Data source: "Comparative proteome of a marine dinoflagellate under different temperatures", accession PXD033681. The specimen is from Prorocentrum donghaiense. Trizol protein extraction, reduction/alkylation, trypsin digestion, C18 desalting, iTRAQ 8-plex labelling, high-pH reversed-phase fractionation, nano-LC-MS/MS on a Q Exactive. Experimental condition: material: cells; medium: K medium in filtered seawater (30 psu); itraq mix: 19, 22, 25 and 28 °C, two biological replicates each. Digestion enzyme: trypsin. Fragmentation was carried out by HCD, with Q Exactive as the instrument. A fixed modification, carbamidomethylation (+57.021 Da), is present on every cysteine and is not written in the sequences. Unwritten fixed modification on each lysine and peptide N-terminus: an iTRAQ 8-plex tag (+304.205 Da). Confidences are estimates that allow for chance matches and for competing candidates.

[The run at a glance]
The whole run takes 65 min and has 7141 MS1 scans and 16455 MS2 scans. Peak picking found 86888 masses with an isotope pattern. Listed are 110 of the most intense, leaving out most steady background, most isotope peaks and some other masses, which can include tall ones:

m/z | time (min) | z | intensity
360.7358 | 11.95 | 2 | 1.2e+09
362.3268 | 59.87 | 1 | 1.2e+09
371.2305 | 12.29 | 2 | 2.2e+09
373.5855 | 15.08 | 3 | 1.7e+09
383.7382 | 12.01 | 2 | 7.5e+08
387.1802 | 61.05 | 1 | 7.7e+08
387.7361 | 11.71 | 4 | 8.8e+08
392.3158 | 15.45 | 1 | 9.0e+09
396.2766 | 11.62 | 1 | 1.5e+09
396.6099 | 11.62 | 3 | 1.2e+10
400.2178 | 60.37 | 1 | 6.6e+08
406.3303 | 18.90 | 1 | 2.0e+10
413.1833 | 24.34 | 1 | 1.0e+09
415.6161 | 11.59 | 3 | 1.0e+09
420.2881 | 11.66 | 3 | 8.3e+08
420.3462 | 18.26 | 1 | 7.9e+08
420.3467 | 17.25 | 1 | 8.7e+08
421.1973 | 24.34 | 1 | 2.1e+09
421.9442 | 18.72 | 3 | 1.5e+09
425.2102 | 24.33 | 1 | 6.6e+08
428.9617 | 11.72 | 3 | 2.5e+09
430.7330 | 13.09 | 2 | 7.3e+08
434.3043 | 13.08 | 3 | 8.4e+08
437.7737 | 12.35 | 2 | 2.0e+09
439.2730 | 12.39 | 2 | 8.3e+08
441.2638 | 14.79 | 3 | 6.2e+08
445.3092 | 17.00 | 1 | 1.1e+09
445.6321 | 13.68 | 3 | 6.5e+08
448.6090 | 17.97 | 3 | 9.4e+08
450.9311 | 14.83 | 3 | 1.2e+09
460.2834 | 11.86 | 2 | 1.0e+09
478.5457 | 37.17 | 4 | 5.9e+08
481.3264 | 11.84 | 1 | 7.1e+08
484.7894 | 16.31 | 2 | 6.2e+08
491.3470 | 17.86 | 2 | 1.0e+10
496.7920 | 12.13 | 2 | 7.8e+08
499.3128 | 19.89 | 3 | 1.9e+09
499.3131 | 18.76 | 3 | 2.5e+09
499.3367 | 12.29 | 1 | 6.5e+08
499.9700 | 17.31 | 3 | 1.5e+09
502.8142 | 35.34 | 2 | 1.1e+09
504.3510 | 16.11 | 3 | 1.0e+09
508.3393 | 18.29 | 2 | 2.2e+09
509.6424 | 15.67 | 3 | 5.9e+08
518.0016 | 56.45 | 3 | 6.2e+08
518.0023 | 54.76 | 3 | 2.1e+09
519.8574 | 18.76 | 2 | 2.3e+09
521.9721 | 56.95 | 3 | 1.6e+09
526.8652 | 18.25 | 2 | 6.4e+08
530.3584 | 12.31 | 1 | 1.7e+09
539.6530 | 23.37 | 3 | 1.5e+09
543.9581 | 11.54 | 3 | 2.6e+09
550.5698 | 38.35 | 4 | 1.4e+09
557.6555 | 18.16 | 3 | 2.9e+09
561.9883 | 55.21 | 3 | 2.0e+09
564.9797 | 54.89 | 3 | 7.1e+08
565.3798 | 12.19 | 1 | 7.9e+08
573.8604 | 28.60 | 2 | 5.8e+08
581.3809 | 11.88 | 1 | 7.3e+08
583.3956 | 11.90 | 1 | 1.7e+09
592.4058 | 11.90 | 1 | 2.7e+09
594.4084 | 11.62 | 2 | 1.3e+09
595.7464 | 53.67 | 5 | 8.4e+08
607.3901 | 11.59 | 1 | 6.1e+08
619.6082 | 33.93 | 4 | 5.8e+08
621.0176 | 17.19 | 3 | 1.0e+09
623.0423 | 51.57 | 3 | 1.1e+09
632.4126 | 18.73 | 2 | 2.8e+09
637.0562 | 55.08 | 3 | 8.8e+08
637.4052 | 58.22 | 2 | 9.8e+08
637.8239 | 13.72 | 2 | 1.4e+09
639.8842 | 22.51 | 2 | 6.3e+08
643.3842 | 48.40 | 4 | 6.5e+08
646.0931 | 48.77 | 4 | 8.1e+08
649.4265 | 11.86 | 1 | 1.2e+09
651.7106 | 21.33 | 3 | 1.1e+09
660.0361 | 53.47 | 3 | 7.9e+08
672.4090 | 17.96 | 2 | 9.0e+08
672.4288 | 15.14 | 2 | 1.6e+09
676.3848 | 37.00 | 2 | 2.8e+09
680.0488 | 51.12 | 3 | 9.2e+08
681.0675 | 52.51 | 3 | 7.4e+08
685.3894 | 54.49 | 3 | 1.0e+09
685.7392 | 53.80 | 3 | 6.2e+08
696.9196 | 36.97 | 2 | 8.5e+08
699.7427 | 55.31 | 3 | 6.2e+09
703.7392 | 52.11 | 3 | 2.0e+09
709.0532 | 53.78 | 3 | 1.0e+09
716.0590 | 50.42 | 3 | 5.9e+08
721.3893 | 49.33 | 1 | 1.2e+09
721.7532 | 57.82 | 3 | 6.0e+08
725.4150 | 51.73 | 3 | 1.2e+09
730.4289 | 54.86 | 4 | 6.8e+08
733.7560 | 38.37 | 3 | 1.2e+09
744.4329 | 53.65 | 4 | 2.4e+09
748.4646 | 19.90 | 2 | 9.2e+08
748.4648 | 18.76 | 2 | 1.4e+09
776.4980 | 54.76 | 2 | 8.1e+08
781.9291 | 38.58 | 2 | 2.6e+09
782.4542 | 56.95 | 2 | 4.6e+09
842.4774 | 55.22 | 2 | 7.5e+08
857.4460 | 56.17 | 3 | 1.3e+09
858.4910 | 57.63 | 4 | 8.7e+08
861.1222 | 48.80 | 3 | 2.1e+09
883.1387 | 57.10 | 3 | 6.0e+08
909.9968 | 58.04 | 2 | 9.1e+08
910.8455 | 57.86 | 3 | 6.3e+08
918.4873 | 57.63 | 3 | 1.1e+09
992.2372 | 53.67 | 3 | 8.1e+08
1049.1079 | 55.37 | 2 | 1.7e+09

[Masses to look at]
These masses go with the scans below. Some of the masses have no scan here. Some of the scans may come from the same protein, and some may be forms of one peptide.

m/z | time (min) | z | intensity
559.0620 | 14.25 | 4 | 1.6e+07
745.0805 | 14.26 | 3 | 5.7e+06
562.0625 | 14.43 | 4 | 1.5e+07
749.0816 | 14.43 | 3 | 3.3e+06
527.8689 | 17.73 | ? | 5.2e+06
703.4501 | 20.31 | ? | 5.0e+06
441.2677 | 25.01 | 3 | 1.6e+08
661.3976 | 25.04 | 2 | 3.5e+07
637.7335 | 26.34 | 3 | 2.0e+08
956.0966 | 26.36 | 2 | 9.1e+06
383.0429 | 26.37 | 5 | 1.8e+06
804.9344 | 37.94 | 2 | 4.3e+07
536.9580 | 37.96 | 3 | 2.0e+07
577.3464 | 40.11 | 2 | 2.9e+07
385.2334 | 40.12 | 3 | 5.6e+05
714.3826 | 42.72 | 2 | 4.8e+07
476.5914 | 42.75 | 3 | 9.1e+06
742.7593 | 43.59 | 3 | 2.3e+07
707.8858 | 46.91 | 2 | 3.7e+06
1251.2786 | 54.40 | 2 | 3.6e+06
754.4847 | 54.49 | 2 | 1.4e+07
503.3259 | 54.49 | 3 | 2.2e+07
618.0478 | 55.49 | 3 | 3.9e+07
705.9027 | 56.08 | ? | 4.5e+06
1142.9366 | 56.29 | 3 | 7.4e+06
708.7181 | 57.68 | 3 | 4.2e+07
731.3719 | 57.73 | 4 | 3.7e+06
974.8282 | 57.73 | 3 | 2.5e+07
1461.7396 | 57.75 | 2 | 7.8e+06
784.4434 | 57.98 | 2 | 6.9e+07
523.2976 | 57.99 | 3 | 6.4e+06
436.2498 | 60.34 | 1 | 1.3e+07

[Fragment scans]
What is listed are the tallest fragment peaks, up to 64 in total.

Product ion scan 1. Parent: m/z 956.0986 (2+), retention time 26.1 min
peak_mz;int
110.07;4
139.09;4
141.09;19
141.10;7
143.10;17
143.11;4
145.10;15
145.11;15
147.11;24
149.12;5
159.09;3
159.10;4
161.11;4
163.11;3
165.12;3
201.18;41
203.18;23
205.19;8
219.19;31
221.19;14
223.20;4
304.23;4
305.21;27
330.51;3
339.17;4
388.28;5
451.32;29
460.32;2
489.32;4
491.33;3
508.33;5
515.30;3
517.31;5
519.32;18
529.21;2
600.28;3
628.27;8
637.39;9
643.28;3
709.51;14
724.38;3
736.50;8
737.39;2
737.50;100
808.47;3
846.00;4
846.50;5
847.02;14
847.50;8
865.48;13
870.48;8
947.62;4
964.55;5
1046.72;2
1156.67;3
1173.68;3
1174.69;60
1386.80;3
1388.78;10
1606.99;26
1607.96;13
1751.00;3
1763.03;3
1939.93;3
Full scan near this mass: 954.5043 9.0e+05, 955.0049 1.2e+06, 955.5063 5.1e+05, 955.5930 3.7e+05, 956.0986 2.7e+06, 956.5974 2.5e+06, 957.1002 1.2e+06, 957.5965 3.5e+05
Candidates:
1. KPIVGGNWK: very high
Source protein: Triosephosphate isomerase (PCOR1329_LOCUS47733, A0ABN9UF40, Prorocentrum cordatum)
Peak assignments: 737.50 [b1] | 1174.69 [y8] | 451.32 [y1] | 709.51 [a1] | 865.48 [y5] | 637.39 [y2] | 964.55 [y6] | 159.09 [imm(W)] | 808.47 [y4] | 1046.72 [b4]

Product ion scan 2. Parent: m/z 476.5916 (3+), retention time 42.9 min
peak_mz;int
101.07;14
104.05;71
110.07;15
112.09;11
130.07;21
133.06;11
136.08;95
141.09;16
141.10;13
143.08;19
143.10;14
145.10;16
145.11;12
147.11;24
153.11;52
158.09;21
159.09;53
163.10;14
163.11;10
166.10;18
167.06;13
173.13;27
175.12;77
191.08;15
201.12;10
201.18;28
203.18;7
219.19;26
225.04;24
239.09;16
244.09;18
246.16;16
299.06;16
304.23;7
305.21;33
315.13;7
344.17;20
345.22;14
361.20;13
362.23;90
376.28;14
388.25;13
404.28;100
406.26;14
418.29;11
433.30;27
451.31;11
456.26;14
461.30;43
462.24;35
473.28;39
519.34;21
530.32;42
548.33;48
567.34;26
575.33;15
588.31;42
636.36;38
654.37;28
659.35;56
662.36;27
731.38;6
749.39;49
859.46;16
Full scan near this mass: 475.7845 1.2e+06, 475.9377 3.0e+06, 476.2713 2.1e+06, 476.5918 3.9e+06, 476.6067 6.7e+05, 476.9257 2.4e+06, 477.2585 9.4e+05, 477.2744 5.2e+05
Candidates:
1. GVSMSSLTWR: very high
Source protein: Dynamin GTPase domain-containing protein (PCOR1329_LOCUS55112, A0ABN9V8X9, Prorocentrum cordatum)
Peak assignments: 362.23 [b1] | 175.12 [y1] | 104.05 [imm(M)] | 159.09 [imm(W)] | 749.39 [y6] | 548.33 [b3] | 461.30 [b2] | 530.32 [b3-H2O] | 462.24 [y3] | 305.21 [intact tag] | 433.30 [a2] | 662.36 [y5] | 158.09 [y1-NH3] | 344.17 [y2-NH3] | 575.33 [y4] | 361.20 [y2] | 112.09 [imm(R-NH3)] | 731.38 [y6-H2O]

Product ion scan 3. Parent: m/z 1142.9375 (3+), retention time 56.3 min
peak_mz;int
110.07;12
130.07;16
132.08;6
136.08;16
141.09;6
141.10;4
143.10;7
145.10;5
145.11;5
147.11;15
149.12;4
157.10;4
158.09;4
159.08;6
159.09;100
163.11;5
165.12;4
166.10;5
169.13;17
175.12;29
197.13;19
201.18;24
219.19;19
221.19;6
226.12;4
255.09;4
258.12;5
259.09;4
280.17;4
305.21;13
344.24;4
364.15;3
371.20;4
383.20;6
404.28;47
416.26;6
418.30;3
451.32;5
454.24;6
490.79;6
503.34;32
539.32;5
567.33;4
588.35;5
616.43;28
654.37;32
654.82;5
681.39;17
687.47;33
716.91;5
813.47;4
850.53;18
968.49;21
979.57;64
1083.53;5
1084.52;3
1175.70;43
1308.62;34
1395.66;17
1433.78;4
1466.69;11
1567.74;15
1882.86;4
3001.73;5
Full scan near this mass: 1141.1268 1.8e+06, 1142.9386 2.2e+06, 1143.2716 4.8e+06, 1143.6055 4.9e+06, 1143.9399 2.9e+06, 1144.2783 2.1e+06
Candidates:
1. VVIAYEPVWAIGTGVTASPQDAQDTHAGIR: very high
Source protein: Triosephosphate isomerase (PCOR1329_LOCUS47733, A0ABN9UF40, Prorocentrum cordatum)
Peak assignments: 159.09 [imm(W)] | 979.57 [b6] | 404.28 [b1] | 1175.70 [b8] | 1308.62 [y12] | 687.47 [b4] | 654.37 [y6] | 503.34 [b2] | 175.12 [y1] | 616.43 [b3] | 968.49 [y9] | 197.13 [int(PV)] | 850.53 [b5] | 169.13 [int(PV-CO)] | 1395.66 [y13] | 136.08 [imm(Y)] | 1567.74 [y15] | 305.21 [intact tag] | 110.07 [imm(H)] | 1466.69 [y14] | 383.20 [int(PVW)] | 454.24 [int(PVWA)] | 416.26 [y4] | 654.82 [y12++] | 258.12 [int(WA)] | 1083.53 [y10] | 158.09 [y1-NH3] | 157.10 [int(GV)] | 567.33 [int(PVWAI)] | 226.12 [int(PQ)] | 371.20 [int(WAI)] | 364.15 [int(AYE)]

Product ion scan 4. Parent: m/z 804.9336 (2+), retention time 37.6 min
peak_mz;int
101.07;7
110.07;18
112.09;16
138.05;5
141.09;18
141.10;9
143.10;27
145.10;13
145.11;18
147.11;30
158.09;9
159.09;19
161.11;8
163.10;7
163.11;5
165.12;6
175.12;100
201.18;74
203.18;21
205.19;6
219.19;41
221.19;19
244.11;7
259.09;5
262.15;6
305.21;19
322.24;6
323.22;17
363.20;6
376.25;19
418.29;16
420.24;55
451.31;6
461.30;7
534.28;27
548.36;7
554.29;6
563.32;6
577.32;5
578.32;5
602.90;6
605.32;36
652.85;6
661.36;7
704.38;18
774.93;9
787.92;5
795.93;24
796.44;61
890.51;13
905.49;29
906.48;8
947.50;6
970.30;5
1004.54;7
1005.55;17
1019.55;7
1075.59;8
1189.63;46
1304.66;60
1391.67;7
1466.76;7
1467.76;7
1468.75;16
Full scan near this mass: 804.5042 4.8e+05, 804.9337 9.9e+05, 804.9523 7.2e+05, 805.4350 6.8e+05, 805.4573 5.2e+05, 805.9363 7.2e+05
Candidates:
1. DNAVGWVTVTSR: very high
Source protein: Uncharacterized protein (PCOR1329_LOCUS46357, A0ABN9U972, Prorocentrum cordatum)
Peak assignments: 175.12 [y1] | 796.44 [p-NH3++] | 420.24 [b1] | 1189.63 [y11] | 605.32 [b3] | 905.49 [y8] | 534.28 [b2] | 795.93 [p-H2O++] | 159.09 [imm(W)] | 305.21 [intact tag] | 704.38 [b4] | 112.09 [imm(R-NH3)] | 158.09 [y1-NH3] | 1075.59 [y10] | 1004.54 [y9] | 244.11 [int(GW)] | 947.50 [b6] | 262.15 [y2] | 363.20 [y3] | 563.32 [y5] | 577.32 [a3]

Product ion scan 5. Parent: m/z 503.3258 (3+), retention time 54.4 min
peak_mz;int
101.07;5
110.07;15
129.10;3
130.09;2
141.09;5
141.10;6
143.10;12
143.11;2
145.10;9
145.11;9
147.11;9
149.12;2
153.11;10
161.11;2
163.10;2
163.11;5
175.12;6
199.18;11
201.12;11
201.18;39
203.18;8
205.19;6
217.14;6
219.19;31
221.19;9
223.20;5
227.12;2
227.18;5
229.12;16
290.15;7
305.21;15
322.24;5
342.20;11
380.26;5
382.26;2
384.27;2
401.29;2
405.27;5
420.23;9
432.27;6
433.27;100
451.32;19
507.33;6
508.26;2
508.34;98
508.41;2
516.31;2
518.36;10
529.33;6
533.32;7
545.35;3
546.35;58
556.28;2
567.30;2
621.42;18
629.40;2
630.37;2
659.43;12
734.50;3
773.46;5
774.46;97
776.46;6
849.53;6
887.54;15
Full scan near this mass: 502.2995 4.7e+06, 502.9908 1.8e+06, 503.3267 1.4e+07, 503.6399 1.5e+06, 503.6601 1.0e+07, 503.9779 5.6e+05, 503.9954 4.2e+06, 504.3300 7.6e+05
Candidates:
1. QLIDLLGK: very high
Source protein: PCI domain-containing protein (PCOR1329_LOCUS64424, A0ABN9W960, Prorocentrum cordatum)
Peak assignments: 433.27 [b1] | 508.34 [y2] | 774.46 [b4] | 546.35 [b2] | 451.32 [y1] | 621.42 [y3] | 229.12 [int(ID)] | 305.21 [intact tag] | 887.54 [b5] | 659.43 [b3] | 201.12 [int(ID-CO)] | 199.18 [int(LI-CO)] | 342.20 [int(LID)] | 518.36 [a2] | 849.53 [y5] | 529.33 [b2-NH3] | 227.18 [int(LI)] | 405.27 [a1] | 101.07 [imm(Q)] | 734.50 [y4]

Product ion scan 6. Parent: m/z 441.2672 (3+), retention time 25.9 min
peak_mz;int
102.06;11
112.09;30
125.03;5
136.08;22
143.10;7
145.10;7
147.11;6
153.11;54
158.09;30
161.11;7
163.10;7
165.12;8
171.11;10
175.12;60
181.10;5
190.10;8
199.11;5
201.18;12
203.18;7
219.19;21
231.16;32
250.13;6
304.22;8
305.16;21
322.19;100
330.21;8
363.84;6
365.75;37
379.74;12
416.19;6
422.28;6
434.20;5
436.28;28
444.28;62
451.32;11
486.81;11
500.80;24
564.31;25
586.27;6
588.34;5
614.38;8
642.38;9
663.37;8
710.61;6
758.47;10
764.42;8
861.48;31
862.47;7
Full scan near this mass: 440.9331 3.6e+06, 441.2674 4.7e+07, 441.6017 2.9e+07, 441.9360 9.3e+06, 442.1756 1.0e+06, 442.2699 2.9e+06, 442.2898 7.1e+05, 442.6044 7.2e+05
Candidates:
1. RPTVLEFR: very high
Source protein: Dynamin GTPase domain-containing protein (PCOR1329_LOCUS55112, A0ABN9V8X9, Prorocentrum cordatum)
Peak assignments: 322.19 [y2] | 175.12 [y1] | 231.16 [b1++] | 861.48 [y7] | 158.09 [y1-NH3] | 112.09 [imm(R-NH3)] | 436.28 [b5++] | 564.31 [y4] | 500.80 [b6++] | 305.16 [y2-NH3] | 379.74 [b4++] | 102.06 [imm(E)] | 758.47 [b4] | 171.11 [int(PT-CO)] | 642.38 [b3-NH3] | 663.37 [y5] | 764.42 [y6] | 330.21 [b3++] | 434.20 [y3-NH3] | 199.11 [int(PT)]

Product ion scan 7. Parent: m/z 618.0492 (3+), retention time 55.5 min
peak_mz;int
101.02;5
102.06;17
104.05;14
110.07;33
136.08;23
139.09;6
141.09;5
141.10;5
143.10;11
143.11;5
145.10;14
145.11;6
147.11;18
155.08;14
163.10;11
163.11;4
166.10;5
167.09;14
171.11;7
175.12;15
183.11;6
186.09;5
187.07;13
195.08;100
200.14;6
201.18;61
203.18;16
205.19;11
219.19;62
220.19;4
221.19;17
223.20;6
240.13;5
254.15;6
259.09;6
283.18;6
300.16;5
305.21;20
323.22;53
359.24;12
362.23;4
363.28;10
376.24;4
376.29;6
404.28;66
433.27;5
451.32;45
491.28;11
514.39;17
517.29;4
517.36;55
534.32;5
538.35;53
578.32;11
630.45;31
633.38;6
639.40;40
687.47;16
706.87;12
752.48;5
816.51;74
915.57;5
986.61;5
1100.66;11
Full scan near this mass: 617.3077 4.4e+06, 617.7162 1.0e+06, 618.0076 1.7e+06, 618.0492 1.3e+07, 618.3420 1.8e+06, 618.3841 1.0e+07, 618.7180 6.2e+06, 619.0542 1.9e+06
Candidates:
1. VIIGEVANLTSK: very high
Source protein: Uncharacterized protein (PCOR1329_LOCUS10220, A0ABN9QDN3, Prorocentrum cordatum)
Peak assignments: 816.51 [b5] | 404.28 [b1] | 517.36 [b2] | 538.35 [y2] | 451.32 [y1] | 639.40 [y3] | 630.45 [b3] | 305.21 [intact tag] | 102.06 [imm(E)] | 687.47 [b4] | 1100.66 [b8] | 376.29 [a1] | 915.57 [b6] | 752.48 [y4] | 986.61 [b7]

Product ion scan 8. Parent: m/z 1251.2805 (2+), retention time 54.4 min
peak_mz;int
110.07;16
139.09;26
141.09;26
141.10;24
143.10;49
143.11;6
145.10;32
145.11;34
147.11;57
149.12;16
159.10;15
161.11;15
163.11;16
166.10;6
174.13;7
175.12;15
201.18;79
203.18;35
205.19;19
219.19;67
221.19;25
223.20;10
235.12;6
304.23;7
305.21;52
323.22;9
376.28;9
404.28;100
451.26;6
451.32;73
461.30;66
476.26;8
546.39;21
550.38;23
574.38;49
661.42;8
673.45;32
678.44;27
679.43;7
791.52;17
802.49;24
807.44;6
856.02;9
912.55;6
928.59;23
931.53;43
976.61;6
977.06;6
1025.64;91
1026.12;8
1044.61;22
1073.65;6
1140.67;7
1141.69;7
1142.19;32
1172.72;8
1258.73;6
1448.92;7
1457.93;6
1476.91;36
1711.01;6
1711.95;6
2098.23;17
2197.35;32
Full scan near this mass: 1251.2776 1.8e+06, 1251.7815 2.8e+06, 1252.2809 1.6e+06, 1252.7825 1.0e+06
Candidates:
1. VGLVEELKPHIQVK: low
2. VGLVEELKPHLQVK: very low
The I/L forms fit the peaks equally well.
Source protein: Acetyl-CoA carboxylase (PCOR1329_LOCUS80210, A0ABN9XVH8, Prorocentrum cordatum)
Peak assignments, assuming the first: 404.28 [b1] | 1025.64 [y6] | 451.32 [y1] | 461.30 [b2] | 305.21 [intact tag] | 574.38 [b3] | 931.53 [b6] | 1476.91 [b8] | 673.45 [b4] | 678.44 [y3] | 802.49 [b5] | 928.59 [y5] | 550.38 [y2] | 1044.61 [b7] | 546.39 [a3] | 791.52 [y4] | 110.07 [imm(H)] | 376.28 [a1] | 856.02 [b10++] | 1026.12 [b13++] | 661.42 [y3-NH3] | 476.26 [int(PHIQ)] | 1448.92 [a8] | 235.12 [int(PH)] | 1711.01 [b10] | 1457.93 [y7] | 912.55 [b11++]

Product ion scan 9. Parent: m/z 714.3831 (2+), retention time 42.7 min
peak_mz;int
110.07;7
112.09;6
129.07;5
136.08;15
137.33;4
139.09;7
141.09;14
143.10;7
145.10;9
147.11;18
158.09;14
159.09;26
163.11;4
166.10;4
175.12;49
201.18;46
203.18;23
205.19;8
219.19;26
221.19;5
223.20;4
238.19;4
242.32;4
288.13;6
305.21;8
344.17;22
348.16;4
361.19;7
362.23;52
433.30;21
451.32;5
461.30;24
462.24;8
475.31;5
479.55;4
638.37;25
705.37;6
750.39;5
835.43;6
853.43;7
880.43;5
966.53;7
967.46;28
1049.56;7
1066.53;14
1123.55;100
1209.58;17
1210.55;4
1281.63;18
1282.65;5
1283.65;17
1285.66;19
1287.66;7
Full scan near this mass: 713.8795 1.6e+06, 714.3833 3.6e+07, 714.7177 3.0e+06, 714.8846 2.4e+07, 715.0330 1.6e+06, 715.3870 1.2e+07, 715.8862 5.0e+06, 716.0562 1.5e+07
The same neutral mass as scan 2, at another charge and at about the same time. The peaks in common include scan 2's b1, b2, y1, y2 and y3.
Candidates:
1. GVSMSSLTWR: very high
Source protein: Dynamin GTPase domain-containing protein (PCOR1329_LOCUS55112, A0ABN9V8X9, Prorocentrum cordatum)
Peak assignments: 362.23 [b1] | 175.12 [y1] | 967.46 [y8] | 159.09 [imm(W)] | 461.30 [b2] | 344.17 [y2-NH3] | 433.30 [a2] | 158.09 [y1-NH3] | 1066.53 [y9] | 462.24 [y3] | 853.43 [b6] | 1049.56 [b8-H2O] | 361.19 [y2] | 966.53 [b7] | 705.37 [p-H2O++] | 835.43 [b6-H2O] | 112.09 [imm(R-NH3)] | 880.43 [y7]

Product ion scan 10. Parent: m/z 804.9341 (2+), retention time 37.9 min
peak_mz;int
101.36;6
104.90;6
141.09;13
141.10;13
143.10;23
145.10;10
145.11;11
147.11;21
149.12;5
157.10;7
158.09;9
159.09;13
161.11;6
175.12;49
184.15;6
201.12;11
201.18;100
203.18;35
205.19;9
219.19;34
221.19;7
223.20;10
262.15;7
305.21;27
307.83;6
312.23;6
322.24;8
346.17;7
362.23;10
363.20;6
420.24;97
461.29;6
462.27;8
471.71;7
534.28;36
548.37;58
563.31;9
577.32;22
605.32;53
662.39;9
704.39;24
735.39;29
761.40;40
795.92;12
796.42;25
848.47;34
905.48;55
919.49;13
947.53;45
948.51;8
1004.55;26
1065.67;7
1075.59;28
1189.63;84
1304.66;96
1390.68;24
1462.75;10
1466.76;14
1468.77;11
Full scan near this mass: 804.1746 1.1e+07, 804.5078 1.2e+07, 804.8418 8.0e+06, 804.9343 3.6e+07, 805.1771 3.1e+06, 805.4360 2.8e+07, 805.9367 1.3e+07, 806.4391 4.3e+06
The same precursor as scan 4 and at about the same time. Recurring here: scan 4's y1, y2, y3, y5, y8, y9, y10 and y11.
Candidates:
1. DNAVGWVTVTSR: very high
Source protein: Uncharacterized protein (PCOR1329_LOCUS46357, A0ABN9U972, Prorocentrum cordatum)
Peak assignments: 420.24 [b1] | 1189.63 [y11] | 905.48 [y8] | 605.32 [b3] | 175.12 [y1] | 761.40 [b5] | 534.28 [b2] | 848.47 [y7] | 1075.59 [y10] | 305.21 [intact tag] | 1004.55 [y9] | 796.42 [p-NH3++] | 704.39 [b4] | 577.32 [a3] | 159.09 [imm(W)] | 795.92 [p-H2O++] | 201.12 [int(VT)] | 158.09 [y1-NH3] | 563.31 [y5] | 662.39 [y6] | 462.27 [y4] | 262.15 [y2] | 346.17 [y3-NH3] | 157.10 [int(VG)] | 363.20 [y3]

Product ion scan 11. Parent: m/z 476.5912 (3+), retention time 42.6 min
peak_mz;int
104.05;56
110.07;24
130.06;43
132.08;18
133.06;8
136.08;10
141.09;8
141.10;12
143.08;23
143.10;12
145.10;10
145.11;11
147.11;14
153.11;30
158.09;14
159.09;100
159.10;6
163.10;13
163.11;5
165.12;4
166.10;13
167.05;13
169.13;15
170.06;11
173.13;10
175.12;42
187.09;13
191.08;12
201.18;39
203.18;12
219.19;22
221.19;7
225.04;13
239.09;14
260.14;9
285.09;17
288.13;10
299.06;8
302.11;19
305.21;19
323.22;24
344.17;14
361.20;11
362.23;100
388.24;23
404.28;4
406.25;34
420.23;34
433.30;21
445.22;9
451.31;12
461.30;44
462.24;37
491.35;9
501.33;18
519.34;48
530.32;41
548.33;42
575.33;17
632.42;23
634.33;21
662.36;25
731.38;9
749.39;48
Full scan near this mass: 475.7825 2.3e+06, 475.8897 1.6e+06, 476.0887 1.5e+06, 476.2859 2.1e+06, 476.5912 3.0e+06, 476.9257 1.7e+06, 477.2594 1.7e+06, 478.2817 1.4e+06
Same neutral mass as scan 9, at another charge and at about the same time. Recurring here: that scan's b1, b2, y1, y2 and y3.
Candidates:
1. GVSMSSLTWR: very high
Source protein: Dynamin GTPase domain-containing protein (PCOR1329_LOCUS55112, A0ABN9V8X9, Prorocentrum cordatum)
Peak assignments: 159.09 [imm(W)] | 362.23 [b1] | 104.05 [imm(M)] | 749.39 [y6] | 461.30 [b2] | 175.12 [y1] | 548.33 [b3] | 530.32 [b3-H2O] | 462.24 [y3] | 662.36 [y5] | 433.30 [a2] | 305.21 [intact tag] | 575.33 [y4] | 344.17 [y2-NH3] | 158.09 [y1-NH3] | 361.20 [y2] | 288.13 [int(TW)] | 445.22 [y3-NH3] | 260.14 [int(TW-CO)] | 731.38 [y6-H2O]

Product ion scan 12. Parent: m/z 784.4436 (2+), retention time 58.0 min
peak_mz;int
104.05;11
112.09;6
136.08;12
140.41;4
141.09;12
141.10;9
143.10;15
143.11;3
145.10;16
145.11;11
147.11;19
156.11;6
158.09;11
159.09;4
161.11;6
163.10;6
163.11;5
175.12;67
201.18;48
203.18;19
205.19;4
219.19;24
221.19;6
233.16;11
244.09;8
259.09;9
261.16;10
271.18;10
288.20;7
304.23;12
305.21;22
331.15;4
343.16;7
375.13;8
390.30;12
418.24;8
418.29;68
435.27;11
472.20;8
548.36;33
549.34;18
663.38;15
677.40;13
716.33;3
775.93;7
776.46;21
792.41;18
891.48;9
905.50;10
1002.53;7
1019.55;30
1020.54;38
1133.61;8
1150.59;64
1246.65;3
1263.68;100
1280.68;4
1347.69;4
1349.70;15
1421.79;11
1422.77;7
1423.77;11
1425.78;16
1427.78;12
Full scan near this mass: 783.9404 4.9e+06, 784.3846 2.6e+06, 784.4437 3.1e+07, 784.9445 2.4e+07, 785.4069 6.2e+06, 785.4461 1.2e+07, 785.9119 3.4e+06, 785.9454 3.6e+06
Candidates:
1. LMNEVEIFLR: very high
Source protein: Dynamin GTPase domain-containing protein (PCOR1329_LOCUS55112, A0ABN9V8X9, Prorocentrum cordatum)
Peak assignments: 1263.68 [b8-NH3] | 418.29 [b1] | 175.12 [y1] | 1150.59 [y9] | 1020.54 [b6] | 548.36 [y4] | 1019.55 [y8] | 305.21 [intact tag] | 776.46 [y6] | 549.34 [b2] | 792.41 [b4] | 663.38 [b3] | 677.40 [y5] | 390.30 [a1] | 435.27 [y3] | 233.16 [int(IF-CO)] | 104.05 [imm(M)] | 158.09 [y1-NH3] | 905.50 [y7] | 271.18 [y2-NH3] | 261.16 [int(IF)] | 891.48 [b5] | 244.09 [int(NE)] | 1133.61 [b7] | 418.24 [y3-NH3] | 375.13 [int(MNE)] | 472.20 [int(NEVE)] | 343.16 [int(NEV)] | 1002.53 [b6-H2O] | 288.20 [y2] | 775.93 [p-NH3++] | 112.09 [imm(R-NH3)] | 1280.68 [b8]

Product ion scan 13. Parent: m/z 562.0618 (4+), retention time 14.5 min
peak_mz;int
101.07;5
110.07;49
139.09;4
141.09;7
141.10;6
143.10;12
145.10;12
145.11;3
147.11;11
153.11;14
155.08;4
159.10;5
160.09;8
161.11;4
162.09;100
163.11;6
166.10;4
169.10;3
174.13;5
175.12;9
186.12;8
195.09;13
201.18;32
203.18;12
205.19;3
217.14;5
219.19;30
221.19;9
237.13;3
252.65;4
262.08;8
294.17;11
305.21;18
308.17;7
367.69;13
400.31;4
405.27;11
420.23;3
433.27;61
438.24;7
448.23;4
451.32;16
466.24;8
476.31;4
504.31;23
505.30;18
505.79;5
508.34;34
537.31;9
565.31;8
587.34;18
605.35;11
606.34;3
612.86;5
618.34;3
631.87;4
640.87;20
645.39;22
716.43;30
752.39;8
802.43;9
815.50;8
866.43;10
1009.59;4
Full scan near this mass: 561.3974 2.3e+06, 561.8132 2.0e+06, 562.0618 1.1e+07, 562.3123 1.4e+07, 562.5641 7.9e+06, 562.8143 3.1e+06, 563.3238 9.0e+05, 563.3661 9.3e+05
Candidates:
1. QATM[+15.9949]NVGTIGHVAHGK: very high
Source protein: protein-synthesizing GTPase (PCOR1329_LOCUS14272, A0ABN9QS96, Prorocentrum cordatum)
Peak assignments: 433.27 [b1] | 110.07 [imm(H)] | 508.34 [y2] | 716.43 [y4] | 504.31 [b2] | 645.39 [y3] | 640.87 [y10++] | 505.30 [y7++] | 587.34 [b3-H2O] | 305.21 [intact tag] | 451.32 [y1] | 195.09 [int(GH)] | 405.27 [a1] | 605.35 [b3] | 866.43 [b5] | 802.43 [b5-CH4SO] | 262.08 [int(M[+15.9949]N)] | 752.39 [b4] | 815.50 [y5] | 308.17 [int(IGH)] | 101.07 [imm(Q)] | 1009.59 [y7] | 476.31 [a2] | 631.87 [y10-H2O++] | 237.13 [int(HV)]

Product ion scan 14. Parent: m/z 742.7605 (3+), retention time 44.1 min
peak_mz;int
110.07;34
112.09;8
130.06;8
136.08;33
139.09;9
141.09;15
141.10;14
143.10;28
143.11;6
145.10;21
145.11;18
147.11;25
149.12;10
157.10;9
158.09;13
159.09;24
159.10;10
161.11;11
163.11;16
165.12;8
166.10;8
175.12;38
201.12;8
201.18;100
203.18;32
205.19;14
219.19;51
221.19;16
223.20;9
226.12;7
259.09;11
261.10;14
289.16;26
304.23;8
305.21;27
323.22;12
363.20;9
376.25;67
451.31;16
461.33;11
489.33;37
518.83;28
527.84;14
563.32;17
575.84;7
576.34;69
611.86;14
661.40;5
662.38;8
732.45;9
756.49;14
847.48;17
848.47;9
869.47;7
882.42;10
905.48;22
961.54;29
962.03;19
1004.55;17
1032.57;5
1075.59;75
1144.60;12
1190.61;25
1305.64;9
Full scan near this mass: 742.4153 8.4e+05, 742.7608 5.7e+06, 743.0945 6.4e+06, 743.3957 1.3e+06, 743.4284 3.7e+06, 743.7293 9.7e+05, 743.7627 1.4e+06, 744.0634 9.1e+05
Compared with scan 10, the neutral mass is about 617.41 Da heavier. The peaks in common include scan 10's y1, y3, y5, y6, y7, y8, y9 and y10.
Candidates:
1. ALKDN[+0.9840]AVGWVTVTSR: very high
Source protein: Uncharacterized protein (PCOR1329_LOCUS46357, A0ABN9U972, Prorocentrum cordatum)
Peak assignments: 1075.59 [y10] | 576.34 [b5++] | 376.25 [b1] | 175.12 [y1] | 489.33 [b2] | 518.83 [b4++] | 305.21 [intact tag] | 1190.61 [y11] | 159.09 [imm(W)] | 905.48 [y8] | 1004.55 [y9] | 563.32 [y5] | 611.86 [b6++] | 158.09 [y1-NH3] | 461.33 [b3++] | 848.47 [y7] | 1305.64 [y12] | 363.20 [y3] | 662.38 [y6] | 112.09 [imm(R-NH3)] | 869.47 [y13++] | 661.40 [b7++]

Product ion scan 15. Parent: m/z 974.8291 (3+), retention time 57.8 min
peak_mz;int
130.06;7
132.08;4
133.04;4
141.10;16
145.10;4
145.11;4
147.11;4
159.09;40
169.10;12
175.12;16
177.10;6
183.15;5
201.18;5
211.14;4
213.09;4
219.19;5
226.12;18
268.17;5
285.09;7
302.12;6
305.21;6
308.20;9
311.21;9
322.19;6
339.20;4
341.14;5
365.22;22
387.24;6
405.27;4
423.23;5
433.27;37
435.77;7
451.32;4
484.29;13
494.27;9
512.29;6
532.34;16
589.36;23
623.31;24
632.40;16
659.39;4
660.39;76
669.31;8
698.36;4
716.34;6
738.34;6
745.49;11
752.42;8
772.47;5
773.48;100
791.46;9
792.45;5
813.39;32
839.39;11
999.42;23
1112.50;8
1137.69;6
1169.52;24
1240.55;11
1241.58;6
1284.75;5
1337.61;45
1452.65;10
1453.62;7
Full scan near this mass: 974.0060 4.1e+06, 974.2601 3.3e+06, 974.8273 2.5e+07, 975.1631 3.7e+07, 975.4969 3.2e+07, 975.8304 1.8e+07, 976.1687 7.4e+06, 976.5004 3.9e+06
Candidates:
1. QVGALPPLGFWDPAGLCTDEATFR: very high
Source protein: Uncharacterized protein (PCOR1329_LOCUS63013, A0ABN9W4Z5, Prorocentrum cordatum)
Peak assignments: 773.48 [b5] | 660.39 [b4] | 1337.61 [y12] | 159.09 [imm(W)] | 433.27 [b1] | 1169.52 [y10] | 623.31 [y5] | 589.36 [b3] | 999.42 [y8] | 365.22 [int(PPLG)] | 226.12 [int(PAG)] | 175.12 [y1] | 632.40 [a4] | 141.10 [int(PA-CO)] | 532.34 [b2] | 169.10 [int(PA)] | 745.49 [a5] | 1240.55 [y11] | 839.39 [y7] | 1452.65 [y13] | 494.27 [y4] | 308.20 [int(LPP)] | 669.31 [y12++] | 1112.50 [y9] | 322.19 [y2] | 738.34 [y6] | 1137.69 [b9] | 716.34 [int(PLGFWD)] | 512.29 [int(PPLGF)] | 302.12 [int(WD)] | 268.17 [int(PLG)] | 341.14 [int(DPAG)] | 423.23 [y3] | 1284.75 [b10] | 183.15 [int(LP-CO)] | 339.20 [int(GALP)] | 405.27 [a1] | 211.14 [int(LP)] | 133.04 [imm(C(cam))] | 213.09 [int(DP)]

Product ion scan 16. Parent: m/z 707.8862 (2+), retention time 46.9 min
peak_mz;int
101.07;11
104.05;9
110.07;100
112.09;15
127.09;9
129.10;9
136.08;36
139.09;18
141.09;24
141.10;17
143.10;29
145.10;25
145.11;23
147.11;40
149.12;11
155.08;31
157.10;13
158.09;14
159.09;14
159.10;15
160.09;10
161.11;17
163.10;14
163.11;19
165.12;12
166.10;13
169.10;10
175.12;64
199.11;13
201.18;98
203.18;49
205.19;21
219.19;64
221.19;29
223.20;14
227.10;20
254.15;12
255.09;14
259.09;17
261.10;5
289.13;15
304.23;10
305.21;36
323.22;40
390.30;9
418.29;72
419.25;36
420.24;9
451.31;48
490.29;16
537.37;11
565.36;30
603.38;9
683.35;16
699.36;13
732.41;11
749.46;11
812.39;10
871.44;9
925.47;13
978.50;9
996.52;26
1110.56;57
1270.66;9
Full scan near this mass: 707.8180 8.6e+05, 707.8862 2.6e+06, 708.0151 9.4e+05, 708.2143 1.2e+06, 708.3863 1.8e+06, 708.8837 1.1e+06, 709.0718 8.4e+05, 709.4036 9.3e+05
Candidates:
1. NALQ[+0.9840]TYIMR: very high
Source protein: Acetyl-CoA carboxylase (PCOR1329_LOCUS80210, A0ABN9XVH8, Prorocentrum cordatum)
Peak assignments: 175.12 [y1] | 419.25 [b1] | 305.21 [intact tag] | 136.08 [imm(Y)] | 996.52 [b6] | 683.35 [y5] | 490.29 [b2] | 112.09 [imm(R-NH3)] | 289.13 [y2-NH3] | 158.09 [y1-NH3] | 925.47 [y7] | 699.36 [p-NH3++] | 732.41 [b4] | 812.39 [y6] | 603.38 [b3] | 978.50 [b6-H2O] | 104.05 [imm(M)]

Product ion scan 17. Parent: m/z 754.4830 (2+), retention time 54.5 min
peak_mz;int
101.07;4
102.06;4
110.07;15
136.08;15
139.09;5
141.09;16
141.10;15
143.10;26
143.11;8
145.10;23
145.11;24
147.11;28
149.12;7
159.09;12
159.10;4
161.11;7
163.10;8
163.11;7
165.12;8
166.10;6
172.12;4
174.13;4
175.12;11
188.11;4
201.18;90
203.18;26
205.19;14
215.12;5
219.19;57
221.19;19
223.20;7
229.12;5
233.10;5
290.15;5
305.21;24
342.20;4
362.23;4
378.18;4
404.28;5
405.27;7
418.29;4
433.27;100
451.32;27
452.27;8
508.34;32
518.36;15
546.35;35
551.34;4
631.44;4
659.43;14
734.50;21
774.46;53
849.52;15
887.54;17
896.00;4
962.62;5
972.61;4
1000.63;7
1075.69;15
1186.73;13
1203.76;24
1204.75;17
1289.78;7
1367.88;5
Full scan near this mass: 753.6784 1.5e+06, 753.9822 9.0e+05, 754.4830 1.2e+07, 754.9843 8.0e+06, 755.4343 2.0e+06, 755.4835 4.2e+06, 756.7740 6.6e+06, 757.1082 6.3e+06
The same neutral mass as scan 5, in a different charge state and at about the same time. The peaks in common include scan 5's b2, b3, b4, b5, y1, y2, y4 and y5.
Candidates:
1. QLIDLLGK: very high
Source protein: PCI domain-containing protein (PCOR1329_LOCUS64424, A0ABN9W960, Prorocentrum cordatum)
Peak assignments: 433.27 [b1] | 774.46 [b4] | 546.35 [b2] | 508.34 [y2] | 451.32 [y1] | 305.21 [intact tag] | 734.50 [y4] | 887.54 [b5] | 849.52 [y5] | 1075.69 [y7] | 518.36 [a2] | 659.43 [b3] | 1000.63 [b6] | 405.27 [a1] | 962.62 [y6] | 101.07 [imm(Q)] | 631.44 [a3] | 342.20 [int(LID)]

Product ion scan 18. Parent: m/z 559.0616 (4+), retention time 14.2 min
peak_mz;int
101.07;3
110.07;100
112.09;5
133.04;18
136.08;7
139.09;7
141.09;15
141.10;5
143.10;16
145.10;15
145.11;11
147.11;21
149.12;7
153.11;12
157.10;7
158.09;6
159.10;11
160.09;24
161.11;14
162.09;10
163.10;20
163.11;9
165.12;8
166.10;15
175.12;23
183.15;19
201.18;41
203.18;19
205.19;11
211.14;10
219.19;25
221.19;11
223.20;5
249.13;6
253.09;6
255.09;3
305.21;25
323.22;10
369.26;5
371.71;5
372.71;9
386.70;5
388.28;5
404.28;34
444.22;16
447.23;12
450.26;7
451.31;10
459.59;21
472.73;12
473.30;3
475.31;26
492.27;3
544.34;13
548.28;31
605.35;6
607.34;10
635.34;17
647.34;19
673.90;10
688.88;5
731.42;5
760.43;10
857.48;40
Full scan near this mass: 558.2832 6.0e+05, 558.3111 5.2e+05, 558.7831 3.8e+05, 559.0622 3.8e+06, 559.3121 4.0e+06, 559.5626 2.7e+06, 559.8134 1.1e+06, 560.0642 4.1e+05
Candidates:
1. VACHDGKPLVTGSGAR: very high
Source protein: methionine--tRNA ligase (PCOR1329_LOCUS40355, A0ABN9TLV6, Prorocentrum cordatum)
Peak assignments: 110.07 [imm(H)] | 857.48 [y9] | 404.28 [b1] | 548.28 [y6] | 475.31 [b2] | 305.21 [intact tag] | 175.12 [y1] | 459.59 [b7+++] | 647.34 [y7] | 183.15 [int(PL-CO)] | 133.04 [imm(C(cam))] | 635.34 [b3] | 444.22 [b5++] | 472.73 [b6++] | 447.23 [y5] | 211.14 [int(PL)] | 607.34 [a3] | 673.90 [y11++] | 760.43 [y8] | 158.09 [y1-NH3] | 253.09 [int(HD)] | 605.35 [int(DGK)] | 688.88 [b7++] | 386.70 [b4++] | 731.42 [y12++] | 112.09 [imm(R-NH3)] | 371.71 [y8-H2O++]

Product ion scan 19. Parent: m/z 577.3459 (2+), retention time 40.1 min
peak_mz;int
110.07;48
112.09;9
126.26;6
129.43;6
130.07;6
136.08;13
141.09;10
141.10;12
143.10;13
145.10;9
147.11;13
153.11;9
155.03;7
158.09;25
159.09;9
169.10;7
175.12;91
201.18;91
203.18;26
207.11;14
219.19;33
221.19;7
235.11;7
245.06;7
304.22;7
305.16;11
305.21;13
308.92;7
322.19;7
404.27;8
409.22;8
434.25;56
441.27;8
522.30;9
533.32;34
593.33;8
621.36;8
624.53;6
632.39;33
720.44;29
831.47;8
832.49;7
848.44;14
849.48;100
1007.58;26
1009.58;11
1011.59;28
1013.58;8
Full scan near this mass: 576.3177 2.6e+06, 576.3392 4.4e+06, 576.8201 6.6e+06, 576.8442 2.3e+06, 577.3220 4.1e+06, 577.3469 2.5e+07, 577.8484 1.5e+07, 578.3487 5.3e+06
Candidates:
1. EVVLSFR: very high
Source protein: GOST seven transmembrane domain-containing protein (PCOR1329_LOCUS85078, A0ABN9YE50, Prorocentrum cordatum)
Peak assignments: 175.12 [y1] | 434.25 [b1] | 533.32 [b2] | 632.39 [b3] | 720.44 [y6] | 158.09 [y1-NH3] | 305.21 [intact tag] | 305.16 [y2-NH3] | 112.09 [imm(R-NH3)] | 522.30 [y4] | 409.22 [y3] | 621.36 [y5] | 322.19 [y2] | 832.49 [b5]

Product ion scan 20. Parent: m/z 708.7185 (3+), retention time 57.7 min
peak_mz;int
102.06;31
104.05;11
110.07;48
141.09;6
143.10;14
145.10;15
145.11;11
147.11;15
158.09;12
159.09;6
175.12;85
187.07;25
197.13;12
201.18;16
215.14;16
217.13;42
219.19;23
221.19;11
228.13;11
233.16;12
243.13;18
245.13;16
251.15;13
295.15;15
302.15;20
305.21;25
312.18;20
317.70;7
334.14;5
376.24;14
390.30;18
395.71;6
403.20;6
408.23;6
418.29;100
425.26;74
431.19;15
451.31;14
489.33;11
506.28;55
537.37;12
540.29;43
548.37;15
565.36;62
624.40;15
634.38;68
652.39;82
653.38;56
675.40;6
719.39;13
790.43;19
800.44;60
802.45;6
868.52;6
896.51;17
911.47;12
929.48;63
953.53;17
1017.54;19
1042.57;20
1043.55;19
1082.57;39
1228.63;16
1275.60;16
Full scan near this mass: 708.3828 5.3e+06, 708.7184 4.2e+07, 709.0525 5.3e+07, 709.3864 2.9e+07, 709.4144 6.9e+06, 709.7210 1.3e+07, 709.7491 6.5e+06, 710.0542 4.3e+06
Candidates:
1. LFSPFGEIEFIDLHR: very high
Source protein: RRM domain-containing protein (PCOR1329_LOCUS27987, A0ABN9SAB8, Prorocentrum cordatum)
Peak assignments: 418.29 [b1] | 175.12 [y1] | 652.39 [b3] | 425.26 [y3] | 634.38 [b3-H2O] | 929.48 [y7] | 565.36 [b2] | 800.44 [y6] | 653.38 [y5] | 110.07 [imm(H)] | 540.29 [y4] | 217.13 [int(PF-CO)] | 1082.57 [b7] | 102.06 [imm(E)] | 187.07 [int(GE)] | 302.15 [int(PFG)] | 312.18 [y2] | 1042.57 [y8] | 243.13 [int(EI)] | 390.30 [a1] | 953.53 [b6] | 896.51 [b5] | 245.13 [int(PF)] | 215.14 [int(EI-CO)] | 1228.63 [y10] | 431.19 [int(PFGE)] | 295.15 [y2-NH3] | 624.40 [a3] | 251.15 [int(LH)] | 537.37 [a2] | 158.09 [y1-NH3] | 911.47 [y7-H2O] | 408.23 [y3-NH3] | 868.52 [a5] | 334.14 [int(FGE)]

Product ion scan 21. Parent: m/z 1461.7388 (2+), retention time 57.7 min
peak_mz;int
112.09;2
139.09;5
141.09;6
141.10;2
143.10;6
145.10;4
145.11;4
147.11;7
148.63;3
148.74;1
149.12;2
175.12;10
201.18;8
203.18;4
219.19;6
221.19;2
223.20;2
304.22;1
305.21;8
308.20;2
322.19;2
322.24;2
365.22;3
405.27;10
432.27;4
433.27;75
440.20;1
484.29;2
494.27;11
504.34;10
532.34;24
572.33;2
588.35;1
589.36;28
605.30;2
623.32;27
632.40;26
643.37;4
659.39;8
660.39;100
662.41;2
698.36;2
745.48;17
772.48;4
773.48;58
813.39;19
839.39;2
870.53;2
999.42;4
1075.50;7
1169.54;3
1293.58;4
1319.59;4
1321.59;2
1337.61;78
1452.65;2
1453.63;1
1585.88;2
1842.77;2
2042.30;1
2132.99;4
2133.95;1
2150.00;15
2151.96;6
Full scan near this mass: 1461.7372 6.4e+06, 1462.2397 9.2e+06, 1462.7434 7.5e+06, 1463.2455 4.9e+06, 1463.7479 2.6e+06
Same neutral mass as scan 15, at another charge and at about the same time. Recurring here: that scan's y2, y4, y5, y7, y8, y10, y12 and y13.
Candidates:
1. QVGALPPLGFWDPAGLCTDEATFR: very high
Source protein: Uncharacterized protein (PCOR1329_LOCUS63013, A0ABN9W4Z5, Prorocentrum cordatum)
Peak assignments: 660.39 [b4] | 1337.61 [y12] | 433.27 [b1] | 773.48 [b5] | 589.36 [b3] | 623.32 [y5] | 632.40 [a4] | 532.34 [b2] | 745.48 [a5] | 2150.00 [y19] | 494.27 [y4] | 405.27 [a1] | 175.12 [y1] | 504.34 [a2] | 1075.50 [y19++] | 999.42 [y8] | 1319.59 [y12-H2O] | 643.37 [b4-NH3] | 2132.99 [y19-NH3] | 1169.54 [y10] | 365.22 [int(PPLG)] | 112.09 [imm(R-NH3)] | 839.39 [y7] | 308.20 [int(LPP)] | 322.19 [y2] | 572.33 [b3-NH3] | 870.53 [b6] | 1585.88 [b12] | 698.36 [int(PPLGFW)] | 1452.65 [y13] | 605.30 [y5-H2O]

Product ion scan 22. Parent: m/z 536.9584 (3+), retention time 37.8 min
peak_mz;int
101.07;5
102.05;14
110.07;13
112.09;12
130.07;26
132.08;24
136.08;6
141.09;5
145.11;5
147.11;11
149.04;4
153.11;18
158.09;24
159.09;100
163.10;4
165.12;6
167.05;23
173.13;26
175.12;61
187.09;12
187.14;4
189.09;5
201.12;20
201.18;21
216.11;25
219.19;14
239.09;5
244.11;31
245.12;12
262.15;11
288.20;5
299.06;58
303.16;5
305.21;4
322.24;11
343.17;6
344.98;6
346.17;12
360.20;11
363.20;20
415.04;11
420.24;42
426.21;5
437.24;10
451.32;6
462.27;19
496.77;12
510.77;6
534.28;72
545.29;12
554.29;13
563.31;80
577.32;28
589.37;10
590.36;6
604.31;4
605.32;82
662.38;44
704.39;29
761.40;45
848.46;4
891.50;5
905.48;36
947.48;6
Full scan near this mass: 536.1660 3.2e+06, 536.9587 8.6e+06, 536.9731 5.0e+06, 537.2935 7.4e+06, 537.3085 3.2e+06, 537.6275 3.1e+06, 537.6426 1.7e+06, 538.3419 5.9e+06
Same neutral mass as scan 10, in a different charge state and at about the same time. Recurring here: scan 10's y1, y2, y3, y4, y5, y6, y7 and y8.
Candidates:
1. DNAVGWVTVTSR: very high
Source protein: Uncharacterized protein (PCOR1329_LOCUS46357, A0ABN9U972, Prorocentrum cordatum)
Peak assignments: 159.09 [imm(W)] | 605.32 [b3] | 563.31 [y5] | 534.28 [b2] | 175.12 [y1] | 761.40 [b5] | 662.38 [y6] | 420.24 [b1] | 905.48 [y8] | 244.11 [int(GW)] | 704.39 [b4] | 577.32 [a3] | 173.13 [int(VT-CO)] | 216.11 [int(GW-CO)] | 158.09 [y1-NH3] | 201.12 [int(VT)] | 363.20 [y3] | 462.27 [y4] | 346.17 [y3-NH3] | 112.09 [imm(R-NH3)] | 245.12 [y2-NH3] | 262.15 [y2] | 947.48 [b6] | 343.17 [int(VGW)] | 189.09 [int(TS)] | 305.21 [intact tag] | 848.46 [y7]

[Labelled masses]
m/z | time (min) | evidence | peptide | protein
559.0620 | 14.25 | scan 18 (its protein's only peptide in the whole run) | VACHDGKPLVTGSGAR | methionine--tRNA ligase (A0ABN9TLV6) (rests on one peptide)
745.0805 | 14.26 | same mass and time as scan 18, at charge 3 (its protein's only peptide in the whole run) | VACHDGKPLVTGSGAR | methionine--tRNA ligase (A0ABN9TLV6) (rests on one peptide)
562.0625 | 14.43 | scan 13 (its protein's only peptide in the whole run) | QATM[+15.9949]NVGTIGHVAHGK | protein-synthesizing GTPase (A0ABN9QS96) (rests on one peptide)
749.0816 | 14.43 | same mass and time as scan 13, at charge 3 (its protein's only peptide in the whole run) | QATM[+15.9949]NVGTIGHVAHGK | protein-synthesizing GTPase (A0ABN9QS96) (rests on one peptide)
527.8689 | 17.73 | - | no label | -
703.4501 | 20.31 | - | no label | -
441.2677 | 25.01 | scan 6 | RPTVLEFR | Dynamin GTPase domain-containing protein (A0ABN9V8X9)
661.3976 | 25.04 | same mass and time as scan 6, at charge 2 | RPTVLEFR | Dynamin GTPase domain-containing protein (A0ABN9V8X9)
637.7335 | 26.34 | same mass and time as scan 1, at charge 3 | KPIVGGNWK | Triosephosphate isomerase (A0ABN9UF40)
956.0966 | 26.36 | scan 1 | KPIVGGNWK | Triosephosphate isomerase (A0ABN9UF40)
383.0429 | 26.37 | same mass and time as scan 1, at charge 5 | KPIVGGNWK | Triosephosphate isomerase (A0ABN9UF40)
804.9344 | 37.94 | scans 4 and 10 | DNAVGWVTVTSR | Uncharacterized protein (A0ABN9U972)
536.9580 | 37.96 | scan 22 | DNAVGWVTVTSR | Uncharacterized protein (A0ABN9U972)
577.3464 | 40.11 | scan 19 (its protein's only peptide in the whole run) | EVVLSFR | GOST seven transmembrane domain-containing protein (A0ABN9YE50) (rests on one peptide)
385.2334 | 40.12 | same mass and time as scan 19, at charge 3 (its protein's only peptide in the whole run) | EVVLSFR | GOST seven transmembrane domain-containing protein (A0ABN9YE50) (rests on one peptide)
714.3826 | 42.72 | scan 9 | GVSMSSLTWR | Dynamin GTPase domain-containing protein (A0ABN9V8X9)
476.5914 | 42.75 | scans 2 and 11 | GVSMSSLTWR | Dynamin GTPase domain-containing protein (A0ABN9V8X9)
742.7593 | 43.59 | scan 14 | ALKDN[+0.9840]AVGWVTVTSR | Uncharacterized protein (A0ABN9U972)
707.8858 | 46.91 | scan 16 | NALQ[+0.9840]TYIMR | Acetyl-CoA carboxylase (A0ABN9XVH8)
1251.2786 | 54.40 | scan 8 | VGLVEELKPHIQVK (I or L uncertain) | Acetyl-CoA carboxylase (A0ABN9XVH8)
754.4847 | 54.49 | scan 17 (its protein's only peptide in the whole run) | QLIDLLGK | PCI domain-containing protein (A0ABN9W960) (rests on one peptide)
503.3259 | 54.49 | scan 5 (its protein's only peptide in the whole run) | QLIDLLGK | PCI domain-containing protein (A0ABN9W960) (rests on one peptide)
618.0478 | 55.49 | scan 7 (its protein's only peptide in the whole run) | VIIGEVANLTSK | Uncharacterized protein (A0ABN9QDN3) (rests on one peptide)
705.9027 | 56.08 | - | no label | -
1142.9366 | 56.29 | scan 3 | VVIAYEPVWAIGTGVTASPQDAQDTHAGIR | Triosephosphate isomerase (A0ABN9UF40)
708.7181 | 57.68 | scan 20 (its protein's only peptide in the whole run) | LFSPFGEIEFIDLHR | RRM domain-containing protein (A0ABN9SAB8) (rests on one peptide)
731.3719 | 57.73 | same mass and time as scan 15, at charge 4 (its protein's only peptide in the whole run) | QVGALPPLGFWDPAGLCTDEATFR | Uncharacterized protein (A0ABN9W4Z5) (rests on one peptide)
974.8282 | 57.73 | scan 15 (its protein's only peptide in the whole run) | QVGALPPLGFWDPAGLCTDEATFR | Uncharacterized protein (A0ABN9W4Z5) (rests on one peptide)
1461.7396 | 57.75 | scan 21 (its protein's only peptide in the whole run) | QVGALPPLGFWDPAGLCTDEATFR | Uncharacterized protein (A0ABN9W4Z5) (rests on one peptide)
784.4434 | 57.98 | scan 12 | LMNEVEIFLR | Dynamin GTPase domain-containing protein (A0ABN9V8X9)
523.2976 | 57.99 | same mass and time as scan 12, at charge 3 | LMNEVEIFLR | Dynamin GTPase domain-containing protein (A0ABN9V8X9)
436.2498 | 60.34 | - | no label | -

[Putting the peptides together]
- Scans 1 and 3: 2 peptides of Triosephosphate isomerase (PCOR1329_LOCUS47733, A0ABN9UF40, Prorocentrum cordatum). These scans cover residues 4-12 and 164-193 of its 257 residues.
- Scans 2, 6, 9, 11 and 12: 3 peptides of Dynamin GTPase domain-containing protein (PCOR1329_LOCUS55112, A0ABN9V8X9, Prorocentrum cordatum). These scans cover residues 622-629, 981-990 and 1008-1017 of its 1279 residues.
- Scans 4, 10, 14 and 22: 2 peptides of Uncharacterized protein (PCOR1329_LOCUS46357, A0ABN9U972, Prorocentrum cordatum). These scans cover residues 44-58 of its 337 residues.
- Scans 8 and 16: 2 peptides of Acetyl-CoA carboxylase (PCOR1329_LOCUS80210, A0ABN9XVH8, Prorocentrum cordatum). These scans cover residues 1073-1081 and 1589-1602 of its 1628 residues.